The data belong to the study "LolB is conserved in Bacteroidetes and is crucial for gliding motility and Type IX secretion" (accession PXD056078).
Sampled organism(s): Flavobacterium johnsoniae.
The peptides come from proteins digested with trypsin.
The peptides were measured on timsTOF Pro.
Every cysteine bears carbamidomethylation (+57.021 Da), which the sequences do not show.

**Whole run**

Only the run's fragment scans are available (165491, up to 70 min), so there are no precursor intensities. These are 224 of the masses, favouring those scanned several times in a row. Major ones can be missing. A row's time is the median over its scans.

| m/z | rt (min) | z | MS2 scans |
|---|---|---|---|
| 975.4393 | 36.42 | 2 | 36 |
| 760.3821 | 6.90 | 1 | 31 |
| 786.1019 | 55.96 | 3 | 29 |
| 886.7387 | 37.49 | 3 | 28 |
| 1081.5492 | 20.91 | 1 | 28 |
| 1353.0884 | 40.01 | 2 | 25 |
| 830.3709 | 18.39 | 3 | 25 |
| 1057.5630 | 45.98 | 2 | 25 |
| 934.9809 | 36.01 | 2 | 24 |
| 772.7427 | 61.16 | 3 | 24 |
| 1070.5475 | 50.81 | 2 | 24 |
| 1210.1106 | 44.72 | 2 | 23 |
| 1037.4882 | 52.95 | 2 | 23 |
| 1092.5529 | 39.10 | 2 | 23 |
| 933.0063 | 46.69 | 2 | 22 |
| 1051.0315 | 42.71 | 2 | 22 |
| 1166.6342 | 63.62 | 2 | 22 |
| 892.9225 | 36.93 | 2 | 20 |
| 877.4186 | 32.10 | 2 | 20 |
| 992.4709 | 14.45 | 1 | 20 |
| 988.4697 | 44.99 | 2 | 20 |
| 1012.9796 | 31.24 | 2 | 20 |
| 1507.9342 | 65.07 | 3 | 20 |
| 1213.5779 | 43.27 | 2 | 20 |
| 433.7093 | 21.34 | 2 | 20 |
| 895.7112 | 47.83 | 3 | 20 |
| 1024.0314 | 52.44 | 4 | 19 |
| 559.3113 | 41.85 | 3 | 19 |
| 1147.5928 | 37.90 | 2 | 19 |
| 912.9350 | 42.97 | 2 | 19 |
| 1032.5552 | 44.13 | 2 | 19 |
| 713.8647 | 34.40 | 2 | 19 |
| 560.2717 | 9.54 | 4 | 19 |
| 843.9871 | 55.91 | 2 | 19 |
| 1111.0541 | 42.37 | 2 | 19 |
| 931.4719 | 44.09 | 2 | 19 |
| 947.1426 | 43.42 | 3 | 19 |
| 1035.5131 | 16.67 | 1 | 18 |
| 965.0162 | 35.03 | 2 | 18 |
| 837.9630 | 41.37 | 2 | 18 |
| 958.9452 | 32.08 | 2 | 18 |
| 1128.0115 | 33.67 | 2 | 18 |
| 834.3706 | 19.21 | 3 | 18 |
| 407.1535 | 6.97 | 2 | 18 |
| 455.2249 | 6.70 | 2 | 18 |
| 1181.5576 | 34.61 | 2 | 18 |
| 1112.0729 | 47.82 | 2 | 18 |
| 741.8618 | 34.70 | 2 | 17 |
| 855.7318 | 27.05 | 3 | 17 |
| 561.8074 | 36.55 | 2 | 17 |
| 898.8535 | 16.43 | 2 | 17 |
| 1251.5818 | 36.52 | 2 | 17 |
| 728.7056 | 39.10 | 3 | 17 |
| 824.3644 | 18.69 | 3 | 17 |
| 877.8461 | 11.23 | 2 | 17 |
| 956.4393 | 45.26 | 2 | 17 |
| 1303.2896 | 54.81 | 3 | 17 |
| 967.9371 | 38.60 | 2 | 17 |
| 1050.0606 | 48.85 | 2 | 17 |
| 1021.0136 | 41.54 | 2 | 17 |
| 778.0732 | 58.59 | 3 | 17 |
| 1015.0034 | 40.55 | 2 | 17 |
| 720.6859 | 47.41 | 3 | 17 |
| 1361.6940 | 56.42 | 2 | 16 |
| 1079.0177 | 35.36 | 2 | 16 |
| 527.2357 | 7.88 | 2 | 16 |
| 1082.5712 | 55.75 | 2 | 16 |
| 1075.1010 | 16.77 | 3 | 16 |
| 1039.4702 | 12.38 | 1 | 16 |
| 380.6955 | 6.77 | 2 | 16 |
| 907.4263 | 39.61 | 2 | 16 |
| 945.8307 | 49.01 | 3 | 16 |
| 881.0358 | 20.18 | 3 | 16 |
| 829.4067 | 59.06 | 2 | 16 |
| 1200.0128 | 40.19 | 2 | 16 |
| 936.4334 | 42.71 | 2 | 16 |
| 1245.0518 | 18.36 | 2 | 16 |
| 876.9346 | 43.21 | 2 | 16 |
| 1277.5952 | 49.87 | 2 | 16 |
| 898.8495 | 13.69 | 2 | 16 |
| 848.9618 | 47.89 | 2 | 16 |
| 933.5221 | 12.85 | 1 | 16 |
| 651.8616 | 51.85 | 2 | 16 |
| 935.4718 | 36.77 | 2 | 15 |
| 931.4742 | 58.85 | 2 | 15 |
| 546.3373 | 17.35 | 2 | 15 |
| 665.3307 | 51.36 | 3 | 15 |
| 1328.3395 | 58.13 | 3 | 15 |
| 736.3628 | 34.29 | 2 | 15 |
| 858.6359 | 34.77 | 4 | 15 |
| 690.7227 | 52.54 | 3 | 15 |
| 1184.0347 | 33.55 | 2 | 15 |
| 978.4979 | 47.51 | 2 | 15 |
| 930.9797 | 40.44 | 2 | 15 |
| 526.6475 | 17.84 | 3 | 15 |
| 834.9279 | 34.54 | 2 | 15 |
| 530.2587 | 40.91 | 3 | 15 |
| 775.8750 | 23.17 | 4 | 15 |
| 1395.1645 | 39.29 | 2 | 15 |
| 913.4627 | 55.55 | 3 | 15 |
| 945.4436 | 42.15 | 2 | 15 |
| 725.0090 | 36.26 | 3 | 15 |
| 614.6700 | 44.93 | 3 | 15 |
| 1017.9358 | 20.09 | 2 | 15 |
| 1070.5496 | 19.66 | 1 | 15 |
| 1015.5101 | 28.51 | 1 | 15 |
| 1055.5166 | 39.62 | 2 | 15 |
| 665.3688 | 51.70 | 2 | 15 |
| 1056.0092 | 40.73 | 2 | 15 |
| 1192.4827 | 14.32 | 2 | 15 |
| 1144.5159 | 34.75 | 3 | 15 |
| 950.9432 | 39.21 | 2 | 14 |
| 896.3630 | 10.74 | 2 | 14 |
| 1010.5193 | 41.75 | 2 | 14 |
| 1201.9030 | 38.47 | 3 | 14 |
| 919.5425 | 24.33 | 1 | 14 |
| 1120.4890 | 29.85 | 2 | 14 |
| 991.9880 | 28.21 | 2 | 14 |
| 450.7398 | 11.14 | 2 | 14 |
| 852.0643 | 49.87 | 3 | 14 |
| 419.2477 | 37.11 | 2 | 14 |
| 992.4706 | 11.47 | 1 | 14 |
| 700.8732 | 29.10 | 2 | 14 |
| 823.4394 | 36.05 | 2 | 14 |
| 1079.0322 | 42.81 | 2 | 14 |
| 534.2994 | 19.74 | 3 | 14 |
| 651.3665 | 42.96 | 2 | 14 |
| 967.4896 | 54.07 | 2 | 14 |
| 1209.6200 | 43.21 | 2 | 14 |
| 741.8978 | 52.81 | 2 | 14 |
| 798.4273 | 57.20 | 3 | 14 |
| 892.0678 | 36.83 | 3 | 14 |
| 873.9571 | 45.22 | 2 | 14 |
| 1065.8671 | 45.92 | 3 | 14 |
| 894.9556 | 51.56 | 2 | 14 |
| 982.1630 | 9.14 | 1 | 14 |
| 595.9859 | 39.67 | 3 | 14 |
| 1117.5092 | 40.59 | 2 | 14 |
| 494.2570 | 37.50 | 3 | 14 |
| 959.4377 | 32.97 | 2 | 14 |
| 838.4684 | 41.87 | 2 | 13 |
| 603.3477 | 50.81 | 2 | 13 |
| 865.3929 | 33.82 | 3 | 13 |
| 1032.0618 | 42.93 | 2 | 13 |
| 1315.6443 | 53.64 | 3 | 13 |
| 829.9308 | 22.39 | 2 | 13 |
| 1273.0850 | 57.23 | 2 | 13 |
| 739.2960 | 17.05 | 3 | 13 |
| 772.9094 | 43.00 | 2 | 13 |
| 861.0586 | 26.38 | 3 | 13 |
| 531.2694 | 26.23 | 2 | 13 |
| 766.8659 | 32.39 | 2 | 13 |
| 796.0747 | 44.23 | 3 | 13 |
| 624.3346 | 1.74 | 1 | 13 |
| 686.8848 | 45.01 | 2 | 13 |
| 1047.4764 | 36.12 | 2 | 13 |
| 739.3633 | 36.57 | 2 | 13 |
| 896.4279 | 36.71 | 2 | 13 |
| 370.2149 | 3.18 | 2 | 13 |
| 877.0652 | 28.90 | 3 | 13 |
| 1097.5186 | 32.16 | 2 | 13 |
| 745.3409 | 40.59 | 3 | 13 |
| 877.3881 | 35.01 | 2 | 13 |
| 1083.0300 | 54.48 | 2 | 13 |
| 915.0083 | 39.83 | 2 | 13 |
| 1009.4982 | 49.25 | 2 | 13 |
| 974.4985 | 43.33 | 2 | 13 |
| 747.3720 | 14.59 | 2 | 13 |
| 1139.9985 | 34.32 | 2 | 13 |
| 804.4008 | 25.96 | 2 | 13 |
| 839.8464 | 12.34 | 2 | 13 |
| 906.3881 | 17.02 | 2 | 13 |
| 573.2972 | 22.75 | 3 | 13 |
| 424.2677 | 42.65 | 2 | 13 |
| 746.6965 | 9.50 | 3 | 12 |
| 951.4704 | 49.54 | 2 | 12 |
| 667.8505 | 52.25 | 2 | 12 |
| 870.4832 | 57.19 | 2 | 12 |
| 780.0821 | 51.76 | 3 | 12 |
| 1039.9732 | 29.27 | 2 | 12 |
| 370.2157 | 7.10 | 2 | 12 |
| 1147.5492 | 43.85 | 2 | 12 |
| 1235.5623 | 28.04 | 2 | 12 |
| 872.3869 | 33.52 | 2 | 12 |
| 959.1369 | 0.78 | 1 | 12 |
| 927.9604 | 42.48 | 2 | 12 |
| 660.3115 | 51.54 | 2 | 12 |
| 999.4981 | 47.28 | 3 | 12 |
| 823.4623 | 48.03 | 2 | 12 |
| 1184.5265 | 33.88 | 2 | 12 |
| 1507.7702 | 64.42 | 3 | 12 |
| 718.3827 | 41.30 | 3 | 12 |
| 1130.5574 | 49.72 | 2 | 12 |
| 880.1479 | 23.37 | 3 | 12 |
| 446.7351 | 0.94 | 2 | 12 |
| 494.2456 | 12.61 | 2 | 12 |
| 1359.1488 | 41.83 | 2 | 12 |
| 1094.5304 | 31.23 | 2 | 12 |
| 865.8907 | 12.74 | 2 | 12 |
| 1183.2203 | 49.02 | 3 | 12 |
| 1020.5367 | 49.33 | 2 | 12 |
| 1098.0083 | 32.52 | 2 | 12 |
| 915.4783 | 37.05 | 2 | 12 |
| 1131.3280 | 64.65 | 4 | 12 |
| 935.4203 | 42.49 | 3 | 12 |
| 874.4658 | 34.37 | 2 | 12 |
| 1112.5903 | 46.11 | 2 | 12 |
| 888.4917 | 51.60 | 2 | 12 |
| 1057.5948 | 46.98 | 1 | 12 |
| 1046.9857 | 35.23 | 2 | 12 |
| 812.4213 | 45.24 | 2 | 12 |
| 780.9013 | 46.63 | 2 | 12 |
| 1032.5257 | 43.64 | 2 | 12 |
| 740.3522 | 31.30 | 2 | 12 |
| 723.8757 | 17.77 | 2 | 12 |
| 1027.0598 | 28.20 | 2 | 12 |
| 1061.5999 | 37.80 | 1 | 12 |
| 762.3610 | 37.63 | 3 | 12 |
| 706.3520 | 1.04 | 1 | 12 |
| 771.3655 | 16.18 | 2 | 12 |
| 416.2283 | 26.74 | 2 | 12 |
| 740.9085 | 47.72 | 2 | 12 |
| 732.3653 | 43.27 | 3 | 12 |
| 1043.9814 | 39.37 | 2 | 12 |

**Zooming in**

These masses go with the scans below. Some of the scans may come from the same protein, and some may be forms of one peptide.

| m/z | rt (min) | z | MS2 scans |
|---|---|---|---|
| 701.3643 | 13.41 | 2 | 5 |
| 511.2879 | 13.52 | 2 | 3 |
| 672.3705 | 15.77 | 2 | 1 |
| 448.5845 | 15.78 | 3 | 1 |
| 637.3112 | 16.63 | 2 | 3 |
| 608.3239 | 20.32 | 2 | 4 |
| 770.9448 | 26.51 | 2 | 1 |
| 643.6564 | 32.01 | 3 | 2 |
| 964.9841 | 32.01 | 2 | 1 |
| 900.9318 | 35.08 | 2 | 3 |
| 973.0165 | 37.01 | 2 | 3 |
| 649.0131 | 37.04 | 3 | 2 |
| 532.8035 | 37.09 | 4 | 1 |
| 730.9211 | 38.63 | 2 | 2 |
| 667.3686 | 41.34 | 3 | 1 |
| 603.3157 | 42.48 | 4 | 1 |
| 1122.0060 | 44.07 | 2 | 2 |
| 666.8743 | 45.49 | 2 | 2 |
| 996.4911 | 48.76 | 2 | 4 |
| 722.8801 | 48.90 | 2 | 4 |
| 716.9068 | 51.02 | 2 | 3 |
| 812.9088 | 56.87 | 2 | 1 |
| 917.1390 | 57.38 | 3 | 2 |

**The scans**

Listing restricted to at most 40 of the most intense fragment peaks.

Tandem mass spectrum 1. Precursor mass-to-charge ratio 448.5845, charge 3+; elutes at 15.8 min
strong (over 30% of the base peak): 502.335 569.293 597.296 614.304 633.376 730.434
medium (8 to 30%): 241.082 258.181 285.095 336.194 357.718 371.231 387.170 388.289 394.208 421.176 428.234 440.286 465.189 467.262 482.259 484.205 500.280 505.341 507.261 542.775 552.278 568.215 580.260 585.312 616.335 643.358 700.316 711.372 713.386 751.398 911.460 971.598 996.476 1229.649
Candidate: LKEENPMNIKK
Reliability: confident
Peak annotations: {"y(6)": 730.434, "y(4)": 502.335, "y(5)": 633.376, "b(5)-NH3": 597.296, "b(5)": 614.304, "y(9)-H2O++": 542.775, "b(4)-H2O": 482.259, "b(6)": 711.372, "b(3)": 371.231, "y(3)": 388.289, "y(2)-NH3": 258.181, "b(4)": 500.280}

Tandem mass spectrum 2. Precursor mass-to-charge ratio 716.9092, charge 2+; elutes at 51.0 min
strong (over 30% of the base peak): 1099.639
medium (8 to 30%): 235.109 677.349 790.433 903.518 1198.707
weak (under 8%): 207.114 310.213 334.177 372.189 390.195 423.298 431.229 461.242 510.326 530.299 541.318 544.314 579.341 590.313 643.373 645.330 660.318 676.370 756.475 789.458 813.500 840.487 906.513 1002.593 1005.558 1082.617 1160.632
Candidate: SFVPVLISSLENK
Reliability: confident
Peak annotations: {"y(10)": 1099.639, "y(7)": 790.433, "y(6)": 677.349, "y(8)": 903.518, "y(11)": 1198.707, "b(2)": 235.109, "y(9)": 1002.593, "b(3)": 334.177, "y(5)": 590.313, "a(2)": 207.114, "internal-PVL": 310.213, "y(10)-NH3": 1082.617, "b(4)": 431.229, "internal-PVLI": 423.298, "y(3)": 390.195, "y(3)-H2O": 372.189, "b(5)": 530.299, "y(10)-H2O++": 541.318, "b(7)": 756.475, "y(6)-NH3": 660.318}

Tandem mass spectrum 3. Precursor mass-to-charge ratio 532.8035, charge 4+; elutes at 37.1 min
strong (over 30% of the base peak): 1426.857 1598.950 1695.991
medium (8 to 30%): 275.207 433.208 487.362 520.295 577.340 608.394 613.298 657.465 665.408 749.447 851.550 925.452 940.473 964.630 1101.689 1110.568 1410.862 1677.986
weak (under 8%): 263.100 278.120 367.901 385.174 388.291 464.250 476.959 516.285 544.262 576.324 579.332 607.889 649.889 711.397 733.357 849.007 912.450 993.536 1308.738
Candidate: LGFDPTAPDLHLGHAVVLKK
Reliability: confident
Peak annotations: {"y(13)": 1426.857, "y(16)": 1695.991, "y(15)": 1598.950, "y(8)": 851.550, "b(4)": 433.208, "y(14)++": 749.447, "y(2)": 275.207, "y(4)": 487.362, "b(6)-H2O": 613.298, "y(16)-H2O": 1677.986, "y(9)": 964.630, "y(10)": 1101.689, "y(12)++": 665.408, "y(6)": 657.465, "y(10)+++": 367.901, "y(3)": 388.291, "y(11)++": 607.889, "internal-FD": 263.100, "internal-DPTA": 385.174}

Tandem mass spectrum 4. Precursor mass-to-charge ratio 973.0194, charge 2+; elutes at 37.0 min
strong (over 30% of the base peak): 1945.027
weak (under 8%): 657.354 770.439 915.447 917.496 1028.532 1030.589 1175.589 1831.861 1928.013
Candidate: LKENTAIFLPENGLEEK
Reliability: probable
Peak annotations: {"prec": 1945.027, "y(8)": 915.447, "b(9)": 1030.589, "b(8)": 917.496, "b(7)": 770.439, "b(6)": 657.354, "y(10)": 1175.589, "y(9)": 1028.532}

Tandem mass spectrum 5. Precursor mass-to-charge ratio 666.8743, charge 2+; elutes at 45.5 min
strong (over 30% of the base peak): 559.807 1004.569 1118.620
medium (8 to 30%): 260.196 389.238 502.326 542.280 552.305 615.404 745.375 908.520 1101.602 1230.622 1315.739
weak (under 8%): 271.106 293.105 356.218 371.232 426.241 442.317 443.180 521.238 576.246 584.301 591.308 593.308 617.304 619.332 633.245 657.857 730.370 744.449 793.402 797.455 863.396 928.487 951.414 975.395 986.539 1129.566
Candidate: ITNPYELIELK
Reliability: confident
Peak annotations: {"y(8)": 1004.569, "y(9)++": 559.807, "y(9)": 1118.620, "y(5)": 615.404, "y(2)": 260.196, "y(3)": 389.238, "internal-PYELIE": 745.375, "y(4)": 502.326, "y(9)-NH3": 1101.602, "y(6)": 744.449, "prec-H2O++": 657.857, "y(3)-H2O": 371.232, "internal-ELI": 356.218, "b(4)": 426.241, "y(8)-H2O": 986.539}

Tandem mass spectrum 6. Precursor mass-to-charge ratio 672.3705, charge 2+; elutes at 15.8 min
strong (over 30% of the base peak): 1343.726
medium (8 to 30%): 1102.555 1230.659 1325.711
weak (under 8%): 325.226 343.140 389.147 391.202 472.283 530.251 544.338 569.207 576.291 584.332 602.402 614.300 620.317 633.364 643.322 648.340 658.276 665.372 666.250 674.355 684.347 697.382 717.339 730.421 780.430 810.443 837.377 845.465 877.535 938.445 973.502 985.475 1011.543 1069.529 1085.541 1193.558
The same neutral mass as scan 1, in a different charge state and at about the same time. Recurring here: scan 1's b(5), y(5) and y(6).
Candidate: LKEENPMNIKK
Reliability: confident
Peak annotations: {"prec": 1343.726, "y(10)": 1230.659, "y(9)": 1102.555, "y(6)": 730.421, "b(9)": 1069.529, "b(5)": 614.300, "b(8)-H2O": 938.445, "y(9)-NH3": 1085.541, "y(5)": 633.364, "y(8)": 973.502}

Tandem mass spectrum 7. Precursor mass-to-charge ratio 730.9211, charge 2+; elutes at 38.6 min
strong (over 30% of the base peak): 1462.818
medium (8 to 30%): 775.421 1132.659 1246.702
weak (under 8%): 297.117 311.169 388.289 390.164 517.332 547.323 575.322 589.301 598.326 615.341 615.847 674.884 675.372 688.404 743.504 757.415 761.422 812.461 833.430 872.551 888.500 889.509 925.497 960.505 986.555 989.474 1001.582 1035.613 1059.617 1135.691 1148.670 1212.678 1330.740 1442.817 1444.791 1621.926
Against scan 5, this peptide measures about 128.09 Da heavier. Moved by the same mass: scan 5's y(2) to 388.289 (y(3) here), y(3) to 517.332 (y(4) here), y(5) to 743.504 (y(6) here), y(6) to 872.551 (y(7) here), y(8) to 1132.659 (y(9) here).
Candidate: ITNPYELIELKK
Reliability: confident
Peak annotations: {"y(9)": 1132.659, "y(10)": 1246.702, "y(7)": 872.551, "y(8)": 1035.613, "internal-PYE": 390.164, "y(6)": 743.504, "y(4)": 517.332, "y(11)-NH3": 1330.740, "b(3)-H2O": 311.169, "y(3)": 388.289, "b(5)": 589.301, "y(10)-NH3++": 615.341}
Probable co-eluting peptide: KADFLLPTSLETK (2+, m/z 731.91): b(5) 575.322, b(6) 688.404, y(7) 775.421, y(8) 888.500, y(9) 1001.582

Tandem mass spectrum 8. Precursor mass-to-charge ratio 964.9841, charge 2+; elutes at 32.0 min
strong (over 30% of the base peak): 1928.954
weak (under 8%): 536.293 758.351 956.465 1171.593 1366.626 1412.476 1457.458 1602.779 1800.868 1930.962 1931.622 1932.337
Candidate: KADKAEDFFVNQFQNK
Reliability: possible
Peak annotations: {"prec": 1928.954, "prec-NH3++": 956.465, "y(15)": 1800.868, "y(4)": 536.293, "y(9)": 1171.593}

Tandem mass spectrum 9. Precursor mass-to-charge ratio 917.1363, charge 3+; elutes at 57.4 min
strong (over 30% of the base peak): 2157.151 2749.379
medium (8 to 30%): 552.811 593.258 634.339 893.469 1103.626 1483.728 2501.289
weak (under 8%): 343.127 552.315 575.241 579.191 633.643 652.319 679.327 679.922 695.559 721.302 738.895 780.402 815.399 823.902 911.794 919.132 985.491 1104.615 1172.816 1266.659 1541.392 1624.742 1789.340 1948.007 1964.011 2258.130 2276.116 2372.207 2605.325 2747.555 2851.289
Candidate: FTENTPIAMHELVYPILQGFDSVK
Reliability: probable
Peak annotations: {"y(19)": 2157.151, "b(13)": 1483.728, "y(22)": 2501.289, "y(10)": 1103.626, "y(8)": 893.469, "b(5)": 593.258, "y(21)": 2372.207, "y(11)": 1266.659, "y(10)++": 552.315, "y(6)": 652.319, "y(7)": 780.402, "b(14)-NH3++": 815.399, "b(5)-H2O": 575.241, "b(14)++": 823.902, "b(17)++": 985.491, "internal-PIAMHE": 679.327}

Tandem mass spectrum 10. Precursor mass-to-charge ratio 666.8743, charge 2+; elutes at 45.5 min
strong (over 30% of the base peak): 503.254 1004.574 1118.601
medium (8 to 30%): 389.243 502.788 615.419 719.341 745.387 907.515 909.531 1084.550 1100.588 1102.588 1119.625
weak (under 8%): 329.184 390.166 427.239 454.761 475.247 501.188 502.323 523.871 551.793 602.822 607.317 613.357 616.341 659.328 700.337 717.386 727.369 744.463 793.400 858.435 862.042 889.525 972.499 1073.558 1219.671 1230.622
Same precursor as scan 5 and at about the same time. The peaks in common include that scan's y(3), y(4), y(5), y(6), y(8) and y(9).
Candidate: ITNPYELIELK
Reliability: confident
Peak annotations: {"y(8)": 1004.574, "y(9)": 1118.601, "internal-PYEL": 503.254, "y(8)++": 502.788, "y(3)": 389.243, "y(5)": 615.419, "y(9)-H2O": 1100.588, "y(7)": 907.515, "b(3)": 329.184, "internal-PYE": 390.166, "y(6)": 744.463, "y(10)": 1219.671, "internal-PYELI": 616.341, "b(9)": 1073.558, "y(7)-H2O": 889.525, "b(6)-H2O": 700.337, "y(4)": 502.323}

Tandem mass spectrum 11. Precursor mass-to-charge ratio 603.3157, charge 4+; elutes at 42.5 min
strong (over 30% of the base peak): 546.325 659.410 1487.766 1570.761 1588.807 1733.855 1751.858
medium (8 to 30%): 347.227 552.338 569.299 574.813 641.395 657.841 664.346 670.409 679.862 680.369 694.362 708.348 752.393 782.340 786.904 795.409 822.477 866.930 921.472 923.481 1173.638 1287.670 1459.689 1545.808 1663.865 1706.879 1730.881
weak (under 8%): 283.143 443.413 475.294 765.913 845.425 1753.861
Candidate: KPLNVQEVQHNAETYIAQLSK
Reliability: probable
Peak annotations: {"y(5)": 546.325, "b(13)": 1487.766, "y(6)": 659.410, "b(14)": 1588.807, "b(15)-H2O": 1733.855, "b(15)": 1751.858, "b(12)++ isotope": 680.369, "b(11)": 1287.670, "y(7)": 822.477, "b(12)++": 679.862, "b(10)": 1173.638, "y(3)": 347.227, "y(6)-H2O": 641.395, "y(15)": 1730.881, "y(16)-NH3++": 921.472, "y(4)": 475.294}

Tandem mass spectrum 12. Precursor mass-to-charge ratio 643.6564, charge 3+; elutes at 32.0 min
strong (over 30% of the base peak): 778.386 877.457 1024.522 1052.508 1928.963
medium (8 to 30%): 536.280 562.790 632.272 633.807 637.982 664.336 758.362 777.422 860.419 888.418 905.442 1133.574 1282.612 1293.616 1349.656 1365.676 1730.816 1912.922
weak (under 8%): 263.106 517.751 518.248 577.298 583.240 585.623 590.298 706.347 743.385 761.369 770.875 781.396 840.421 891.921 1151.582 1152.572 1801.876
Candidate: KADKAEDFFVNQFQNK
Reliability: confident
Peak annotations: {"prec": 1928.963, "y(7)": 877.457, "y(8)": 1024.522, "y(6)": 778.386, "b(9)": 1052.508, "b(8)": 905.442, "prec-NH3+++": 637.982, "y(7)-NH3": 860.419, "y(4)": 536.280, "y(5)": 664.336, "b(8)-NH3": 888.418, "b(7)": 758.362, "b(10)-H2O": 1133.574, "b(9)-NH3++": 518.248, "b(13)++": 770.875, "y(6)-NH3": 761.369, "b(10)": 1151.582, "b(15)++": 891.921, "b(9)-H2O++": 517.751}

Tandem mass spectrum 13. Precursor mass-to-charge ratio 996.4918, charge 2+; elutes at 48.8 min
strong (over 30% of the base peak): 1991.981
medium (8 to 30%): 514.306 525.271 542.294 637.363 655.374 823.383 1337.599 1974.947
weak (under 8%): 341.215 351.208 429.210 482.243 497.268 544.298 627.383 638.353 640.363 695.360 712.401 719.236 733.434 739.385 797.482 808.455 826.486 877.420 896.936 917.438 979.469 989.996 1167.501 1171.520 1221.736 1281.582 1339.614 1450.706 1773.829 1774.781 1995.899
Candidate: SLNNIIGLTDEPNEMFGK
Reliability: probable
Peak annotations: {"prec": 1991.981, "b(5)": 542.294, "b(6)": 655.374, "b(5)-NH3": 525.271, "y(12)": 1337.599, "b(6)-H2O": 637.363, "b(8)-NH3": 808.455, "b(4)": 429.210, "y(13)": 1450.706, "y(10)": 1167.501, "y(16)-H2O": 1773.829, "b(7)": 712.401, "b(6)-NH3": 638.353, "y(4)": 482.243, "a(6)": 627.383, "y(3)": 351.208}

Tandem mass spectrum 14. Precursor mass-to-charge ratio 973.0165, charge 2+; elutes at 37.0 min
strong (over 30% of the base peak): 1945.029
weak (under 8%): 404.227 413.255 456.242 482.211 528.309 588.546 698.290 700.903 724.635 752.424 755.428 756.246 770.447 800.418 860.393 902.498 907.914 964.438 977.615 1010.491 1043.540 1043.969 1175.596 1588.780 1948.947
Candidate: LKENTAIFLPENGLEEK
Reliability: possible
Peak annotations: {"prec": 1945.029, "y(10)": 1175.596, "b(7)": 770.447, "b(7)-H2O": 752.424}

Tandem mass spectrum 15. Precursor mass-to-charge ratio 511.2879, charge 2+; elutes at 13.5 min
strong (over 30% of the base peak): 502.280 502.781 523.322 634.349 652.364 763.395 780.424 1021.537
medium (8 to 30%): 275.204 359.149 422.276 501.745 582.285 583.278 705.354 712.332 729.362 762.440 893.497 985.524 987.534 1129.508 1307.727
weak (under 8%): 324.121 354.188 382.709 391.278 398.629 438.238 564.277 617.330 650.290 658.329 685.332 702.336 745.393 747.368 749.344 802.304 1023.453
Candidate: QLQETFKK
Reliability: confident
Peak annotations: {"prec-NH3++": 502.781, "prec-H2O++": 502.280, "y(6)": 780.424, "y(5)": 652.364, "y(6)-NH3": 763.395, "y(4)": 523.322, "y(5)-H2O": 634.349, "b(5)-NH3": 583.278, "y(7)": 893.497, "b(5)-H2O": 582.285, "y(3)": 422.276, "b(6)-H2O": 729.362, "y(2)": 275.204, "b(6)": 747.368, "b(7)++": 438.238}

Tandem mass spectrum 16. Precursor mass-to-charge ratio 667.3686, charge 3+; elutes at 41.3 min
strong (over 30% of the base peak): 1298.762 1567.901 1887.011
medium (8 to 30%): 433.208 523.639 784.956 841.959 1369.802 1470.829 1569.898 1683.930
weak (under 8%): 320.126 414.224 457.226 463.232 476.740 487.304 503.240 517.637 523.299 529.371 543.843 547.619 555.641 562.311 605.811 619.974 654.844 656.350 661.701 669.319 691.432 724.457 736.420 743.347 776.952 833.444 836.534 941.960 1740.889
Compared with scan 3, the neutral mass is about 128.10 Da lighter. Shared peaks include that scan's b(4). Moved by the same mass, divided by the ion's charge: that scan's y(6) to 529.371 (y(5) here), y(9) to 836.534 (y(8) here), y(11)++ to 543.843 (y(10)++ here), y(13) to 1298.762 (y(12) here), y(15) to 1470.829 (y(14) here).
Candidate: LGFDPTAPDLHLGHAVVLK
Reliability: confident
Peak annotations: {"y(15)": 1567.901, "y(18)": 1887.011, "y(12)": 1298.762, "y(16)++": 841.959, "y(13)": 1369.802, "b(4)": 433.208, "y(14)": 1470.829, "y(8)": 836.534, "internal-PDLH": 463.232, "y(9)++": 487.304, "internal-GFD": 320.126, "y(10)++": 543.843, "y(16)-NH3++": 833.444, "y(5)": 529.371, "b(17)": 1740.889, "prec-NH3+++": 661.701}

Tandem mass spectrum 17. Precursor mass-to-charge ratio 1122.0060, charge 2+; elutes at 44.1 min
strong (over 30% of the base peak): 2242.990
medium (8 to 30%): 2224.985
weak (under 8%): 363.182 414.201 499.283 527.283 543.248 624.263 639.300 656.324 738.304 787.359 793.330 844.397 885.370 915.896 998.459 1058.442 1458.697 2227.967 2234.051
Candidate: INADIEMGGTDQLFNCTMGR
Reliability: confident
Peak annotations: {"prec": 2242.990, "b(7)": 787.359, "b(6)": 656.324, "b(5)": 527.283, "b(4)": 414.201, "y(6)": 738.304, "y(7)": 885.370, "y(3)": 363.182, "y(5)": 624.263, "b(6)-NH3": 639.300, "b(8)": 844.397, "y(8)": 998.459}

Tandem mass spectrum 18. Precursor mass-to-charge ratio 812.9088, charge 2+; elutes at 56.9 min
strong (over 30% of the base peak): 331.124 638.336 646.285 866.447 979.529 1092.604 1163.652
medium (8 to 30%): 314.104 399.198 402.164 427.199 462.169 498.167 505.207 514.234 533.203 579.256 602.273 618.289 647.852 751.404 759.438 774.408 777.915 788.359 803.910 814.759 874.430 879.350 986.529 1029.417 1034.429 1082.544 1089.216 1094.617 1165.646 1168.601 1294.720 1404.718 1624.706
Candidate: SDQMALIDLCAFIK
Reliability: confident
Peak annotations: {"y(9)": 1092.604, "y(7)": 866.447, "y(8)": 979.529, "b(3)": 331.124, "y(10)": 1163.652, "b(6)": 646.285, "y(5)": 638.336, "y(12)-H2O": 1404.718, "b(5)": 533.203, "b(4)": 462.169, "b(3)-NH3": 314.104, "y(6)": 751.404, "prec-H2O++": 803.910, "a(6)": 618.289, "a(5)": 505.207, "y(11)++": 647.852}

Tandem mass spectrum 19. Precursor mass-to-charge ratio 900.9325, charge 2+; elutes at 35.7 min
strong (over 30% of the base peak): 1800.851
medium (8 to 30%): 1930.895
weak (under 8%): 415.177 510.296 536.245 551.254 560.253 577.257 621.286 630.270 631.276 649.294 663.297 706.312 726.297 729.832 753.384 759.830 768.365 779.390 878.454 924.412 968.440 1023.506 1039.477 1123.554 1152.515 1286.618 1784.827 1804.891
Candidate: ADKAEDFFVNQFQNK
Reliability: possible
Peak annotations: {"prec": 1800.851, "b(8)": 924.412, "b(6)": 630.270, "b(10)-H2O++": 560.253, "y(10)": 1286.618}

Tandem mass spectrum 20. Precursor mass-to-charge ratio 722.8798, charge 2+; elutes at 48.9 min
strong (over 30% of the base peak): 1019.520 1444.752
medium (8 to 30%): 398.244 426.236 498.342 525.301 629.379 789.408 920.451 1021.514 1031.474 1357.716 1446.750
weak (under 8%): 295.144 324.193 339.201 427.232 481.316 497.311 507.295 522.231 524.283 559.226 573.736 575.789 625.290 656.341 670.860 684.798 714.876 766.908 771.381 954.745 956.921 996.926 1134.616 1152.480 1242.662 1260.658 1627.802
Candidate: SPQIVMCMPLLR
Reliability: confident
Peak annotations: {"prec": 1444.752, "y(8)": 1019.520, "y(11)": 1357.716, "y(7)": 920.451, "b(5)": 525.301, "y(5)": 629.379, "b(4)": 426.236, "y(6)": 789.408, "y(4)": 498.342, "b(6)": 656.341, "a(5)": 497.311, "y(10)": 1260.658, "internal-PQI": 339.201, "b(5)-H2O": 507.295, "y(4)-NH3": 481.316, "b(3)-H2O": 295.144}

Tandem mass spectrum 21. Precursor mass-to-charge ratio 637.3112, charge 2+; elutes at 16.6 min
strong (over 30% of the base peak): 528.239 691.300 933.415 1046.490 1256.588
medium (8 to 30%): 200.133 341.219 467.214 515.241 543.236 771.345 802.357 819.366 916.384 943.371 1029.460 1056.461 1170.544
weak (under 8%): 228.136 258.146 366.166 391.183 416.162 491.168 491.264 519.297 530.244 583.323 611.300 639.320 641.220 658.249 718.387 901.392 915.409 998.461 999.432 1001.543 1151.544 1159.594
Candidate: NIINQYHDEK
Reliability: confident
Peak annotations: {"y(8)": 1046.490, "y(7)": 933.415, "y(5)": 691.300, "y(4)": 528.239, "y(8)-NH3++": 515.241, "y(6)": 819.366, "b(3)": 341.219, "y(8)-NH3": 1029.460, "internal-NQYH": 543.236, "y(7)-NH3": 916.384, "y(7)++": 467.214, "y(9)": 1159.594, "y(2)-H2O": 258.146, "b(8)": 998.461, "b(2)": 228.136, "y(3)": 391.183, "b(5)": 583.323, "y(7)-H2O": 915.409}

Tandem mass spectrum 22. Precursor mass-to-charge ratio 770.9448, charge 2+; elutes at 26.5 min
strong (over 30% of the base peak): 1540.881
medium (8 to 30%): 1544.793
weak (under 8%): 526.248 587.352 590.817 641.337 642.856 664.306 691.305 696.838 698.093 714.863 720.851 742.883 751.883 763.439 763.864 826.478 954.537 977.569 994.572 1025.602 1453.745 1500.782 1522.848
Candidate: RLIESGAVQVNNLK
Reliability: possible
Peak annotations: {"prec": 1540.881, "b(9)": 954.537, "b(12)++": 641.337, "b(8)": 826.478, "y(5)": 587.352}

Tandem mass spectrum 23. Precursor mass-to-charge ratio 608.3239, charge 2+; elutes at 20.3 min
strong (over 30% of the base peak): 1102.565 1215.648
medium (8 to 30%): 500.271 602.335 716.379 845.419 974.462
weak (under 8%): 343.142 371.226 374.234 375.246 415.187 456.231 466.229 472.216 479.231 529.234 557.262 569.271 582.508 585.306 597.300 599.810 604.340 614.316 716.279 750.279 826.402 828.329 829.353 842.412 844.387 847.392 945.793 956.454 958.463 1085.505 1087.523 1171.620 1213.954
Compared with scan 6, this peptide measures about 128.09 Da lighter. Shifted by that mass: scan 6's y(6) to 602.335 (y(5) here), y(8) to 845.419 (y(7) here), y(9) to 974.462 (y(8) here), y(10) to 1102.565 (y(9) here).
Candidate: LKEENPMNIK
Reliability: confident
Peak annotations: {"prec": 1215.648, "y(9)": 1102.565, "y(8)": 974.462, "y(5)": 602.335, "y(6)": 716.379, "y(7)": 845.419, "b(4)": 500.271, "b(5)": 614.316, "b(8)": 956.454, "b(3)": 371.226, "internal-NPM": 343.142, "b(7)": 842.412, "y(5)-NH3": 585.306, "prec-NH3++": 599.810, "internal-PMNI": 456.231}

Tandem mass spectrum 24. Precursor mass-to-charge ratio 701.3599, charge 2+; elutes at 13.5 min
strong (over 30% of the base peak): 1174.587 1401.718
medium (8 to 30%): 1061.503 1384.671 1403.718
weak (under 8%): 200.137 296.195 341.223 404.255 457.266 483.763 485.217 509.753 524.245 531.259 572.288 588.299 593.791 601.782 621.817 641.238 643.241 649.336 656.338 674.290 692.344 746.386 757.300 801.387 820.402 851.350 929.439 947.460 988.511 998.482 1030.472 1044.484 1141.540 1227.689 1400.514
Against scan 21, the neutral mass is about 128.10 Da heavier. Shared peaks include that scan's b(3) and b(8). Shifted by that mass, divided by the ion's charge: that scan's y(4) to 656.338 (y(5) here), y(6) to 947.460 (y(7) here), y(7) to 1061.503 (y(8) here), y(7)++ to 531.259 (y(8)++ here), y(8) to 1174.587 (y(9) here).
Candidate: NIINQYHDEKK
Reliability: confident
Peak annotations: {"prec": 1401.718, "y(9)": 1174.587, "y(8)": 1061.503, "y(5)": 656.338, "b(8)": 998.482, "y(7)": 947.460, "y(8)++": 531.259, "y(8)-NH3": 1044.484, "y(3)": 404.255, "b(6)": 746.386, "a(2)": 200.137, "b(3)": 341.223, "y(7)-H2O": 929.439, "y(6)-H2O": 801.387}

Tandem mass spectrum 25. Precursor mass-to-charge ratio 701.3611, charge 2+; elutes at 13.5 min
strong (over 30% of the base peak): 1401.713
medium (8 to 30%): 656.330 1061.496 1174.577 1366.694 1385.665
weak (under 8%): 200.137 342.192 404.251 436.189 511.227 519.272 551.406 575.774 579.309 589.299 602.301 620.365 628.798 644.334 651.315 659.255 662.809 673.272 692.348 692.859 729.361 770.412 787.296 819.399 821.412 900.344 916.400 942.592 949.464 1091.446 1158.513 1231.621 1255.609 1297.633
Same precursor as scan 24 and at about the same time. The peaks in common include that scan's y(3), y(5), y(8) and y(9).
Candidate: NIINQYHDEKK
Reliability: confident
Peak annotations: {"prec": 1401.713, "y(9)": 1174.577, "y(5)": 656.330, "y(8)": 1061.496, "y(6)": 819.399, "prec-NH3++": 692.859, "a(2)": 200.137, "y(4)": 519.272, "y(3)": 404.251, "prec-H2O++": 692.348, "b(6)-NH3": 729.361, "y(10)++": 644.334, "b(10)": 1255.609}

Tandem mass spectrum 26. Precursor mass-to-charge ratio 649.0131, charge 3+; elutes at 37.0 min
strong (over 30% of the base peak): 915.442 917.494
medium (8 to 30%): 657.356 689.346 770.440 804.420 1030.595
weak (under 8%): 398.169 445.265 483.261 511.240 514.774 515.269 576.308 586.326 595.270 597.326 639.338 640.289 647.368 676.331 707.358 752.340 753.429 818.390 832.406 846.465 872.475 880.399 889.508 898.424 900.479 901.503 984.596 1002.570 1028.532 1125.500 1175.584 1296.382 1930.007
The same neutral mass as scan 4, at another charge and at about the same time. The peaks in common include that scan's b(6), b(7), b(9), y(8), y(9) and y(10).
Candidate: LKENTAIFLPENGLEEK
Reliability: probable
Peak annotations: {"y(8)": 915.442, "b(7)": 770.440, "b(6)": 657.356, "y(6)": 689.346, "b(9)": 1030.595, "internal-PENGLE": 640.289, "y(9)": 1028.532, "b(8)-NH3": 900.479, "y(8)-NH3": 898.424, "y(7)": 818.390, "y(10)": 1175.584, "b(5)": 586.326, "internal-PENG": 398.169}

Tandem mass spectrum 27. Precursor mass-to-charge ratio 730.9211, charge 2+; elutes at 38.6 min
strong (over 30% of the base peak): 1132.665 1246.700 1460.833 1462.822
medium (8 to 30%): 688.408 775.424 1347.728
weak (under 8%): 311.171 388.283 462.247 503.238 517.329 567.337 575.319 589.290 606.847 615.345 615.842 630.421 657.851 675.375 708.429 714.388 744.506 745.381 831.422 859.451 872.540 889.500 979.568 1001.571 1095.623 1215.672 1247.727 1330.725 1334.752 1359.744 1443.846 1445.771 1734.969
Same precursor as scan 7 and at about the same time. The peaks in common include that scan's b(5), y(4), y(7), y(9) and y(10).
Candidate: ITNPYELIELKK
Reliability: confident
Peak annotations: {"y(10)": 1246.700, "prec": 1460.833, "y(9)": 1132.665, "y(11)": 1347.728, "b(3)-H2O": 311.171, "y(5)": 630.421, "y(4)": 517.329, "y(7)": 872.540, "y(11)-NH3": 1330.725, "b(7)": 831.422, "y(10)-NH3++": 615.345, "b(5)": 589.290}

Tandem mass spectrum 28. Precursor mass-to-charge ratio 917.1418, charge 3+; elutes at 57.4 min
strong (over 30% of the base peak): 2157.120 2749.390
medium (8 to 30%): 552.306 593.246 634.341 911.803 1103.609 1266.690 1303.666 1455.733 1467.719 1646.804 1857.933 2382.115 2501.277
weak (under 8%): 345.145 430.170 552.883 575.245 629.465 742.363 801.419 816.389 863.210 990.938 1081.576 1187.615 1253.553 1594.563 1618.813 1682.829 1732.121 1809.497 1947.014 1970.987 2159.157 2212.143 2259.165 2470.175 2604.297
The same precursor as scan 9 and at about the same time. Recurring here: that scan's b(5), y(10), y(10)++, y(19) and y(22).
Candidate: FTENTPIAMHELVYPILQGFDSVK
Reliability: possible
Peak annotations: {"prec": 2749.390, "y(19)": 2157.120, "b(14)": 1646.804, "y(10)": 1103.609, "y(10)++": 552.306, "b(5)": 593.246, "y(22)": 2501.277, "y(11)": 1266.690, "y(16)-H2O": 1857.933, "b(13)++": 742.363, "y(17)": 1947.014, "b(11)-H2O": 1253.553, "b(5)-H2O": 575.245}

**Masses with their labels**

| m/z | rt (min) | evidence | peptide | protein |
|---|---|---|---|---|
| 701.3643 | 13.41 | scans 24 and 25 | NIINQYHDEKK | Tyrosine--tRNA ligase (A5FEG7) |
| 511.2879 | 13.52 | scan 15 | QLQETFKK | Tyrosine--tRNA ligase (A5FEG7) |
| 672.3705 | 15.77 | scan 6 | LKEENPMNIKK | Tyrosine--tRNA ligase (A5FEG7) |
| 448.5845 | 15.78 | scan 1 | LKEENPMNIKK | Tyrosine--tRNA ligase (A5FEG7) |
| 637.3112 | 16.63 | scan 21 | NIINQYHDEK | Tyrosine--tRNA ligase (A5FEG7) |
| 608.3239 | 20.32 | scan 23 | LKEENPMNIK | Tyrosine--tRNA ligase (A5FEG7) |
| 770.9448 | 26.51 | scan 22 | RLIESGAVQVNNLK (uncertain) | Tyrosine--tRNA ligase (A5FEG7), if the peptide is right |
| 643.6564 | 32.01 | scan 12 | KADKAEDFFVNQFQNK | Tyrosine--tRNA ligase (A5FEG7) |
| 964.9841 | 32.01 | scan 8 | KADKAEDFFVNQFQNK (uncertain) | Tyrosine--tRNA ligase (A5FEG7), if the peptide is right |
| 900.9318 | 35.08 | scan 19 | ADKAEDFFVNQFQNK (uncertain) | Tyrosine--tRNA ligase (A5FEG7), if the peptide is right |
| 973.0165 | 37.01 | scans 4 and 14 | LKENTAIFLPENGLEEK | Tyrosine--tRNA ligase (A5FEG7) |
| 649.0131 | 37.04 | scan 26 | LKENTAIFLPENGLEEK | Tyrosine--tRNA ligase (A5FEG7) |
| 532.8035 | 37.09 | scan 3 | LGFDPTAPDLHLGHAVVLKK | Tyrosine--tRNA ligase (A5FEG7) |
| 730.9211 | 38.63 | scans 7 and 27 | ITNPYELIELKK | Tyrosine--tRNA ligase (A5FEG7) |
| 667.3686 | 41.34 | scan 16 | LGFDPTAPDLHLGHAVVLK | Tyrosine--tRNA ligase (A5FEG7) |
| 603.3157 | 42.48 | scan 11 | KPLNVQEVQHNAETYIAQLSK | Tyrosine--tRNA ligase (A5FEG7) |
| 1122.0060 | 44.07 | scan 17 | INADIEMGGTDQLFNCTMGR | Tyrosine--tRNA ligase (A5FEG7) |
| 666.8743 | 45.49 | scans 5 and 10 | ITNPYELIELK | Tyrosine--tRNA ligase (A5FEG7) |
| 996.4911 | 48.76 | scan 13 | SLNNIIGLTDEPNEMFGK | Tyrosine--tRNA ligase (A5FEG7) |
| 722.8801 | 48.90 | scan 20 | SPQIVMCMPLLR | Tyrosine--tRNA ligase (A5FEG7) |
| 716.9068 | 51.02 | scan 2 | SFVPVLISSLENK | Tyrosine--tRNA ligase (A5FEG7) |
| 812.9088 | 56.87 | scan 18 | SDQMALIDLCAFIK | Tyrosine--tRNA ligase (A5FEG7) |
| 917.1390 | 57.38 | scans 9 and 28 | FTENTPIAMHELVYPILQGFDSVK | Tyrosine--tRNA ligase (A5FEG7) |

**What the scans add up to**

- Scans 1, 2, 3, 4, 5, 6, 7, 9, 10, 11, 12, 13, 15, 16, 17, 18, 20, 21, 23, 24, 25, 26 and 27: 18 peptides of Tyrosine--tRNA ligase (Fjoh_3386, A5FEG7). These scans cover residues 7-23, 38-57, 90-110, 156-219, 230-247, 278-288, 293-318, 324-350 and 374-385 of its 400 residues. Scans 8, 14, 19, 22 and 28 may belong here too.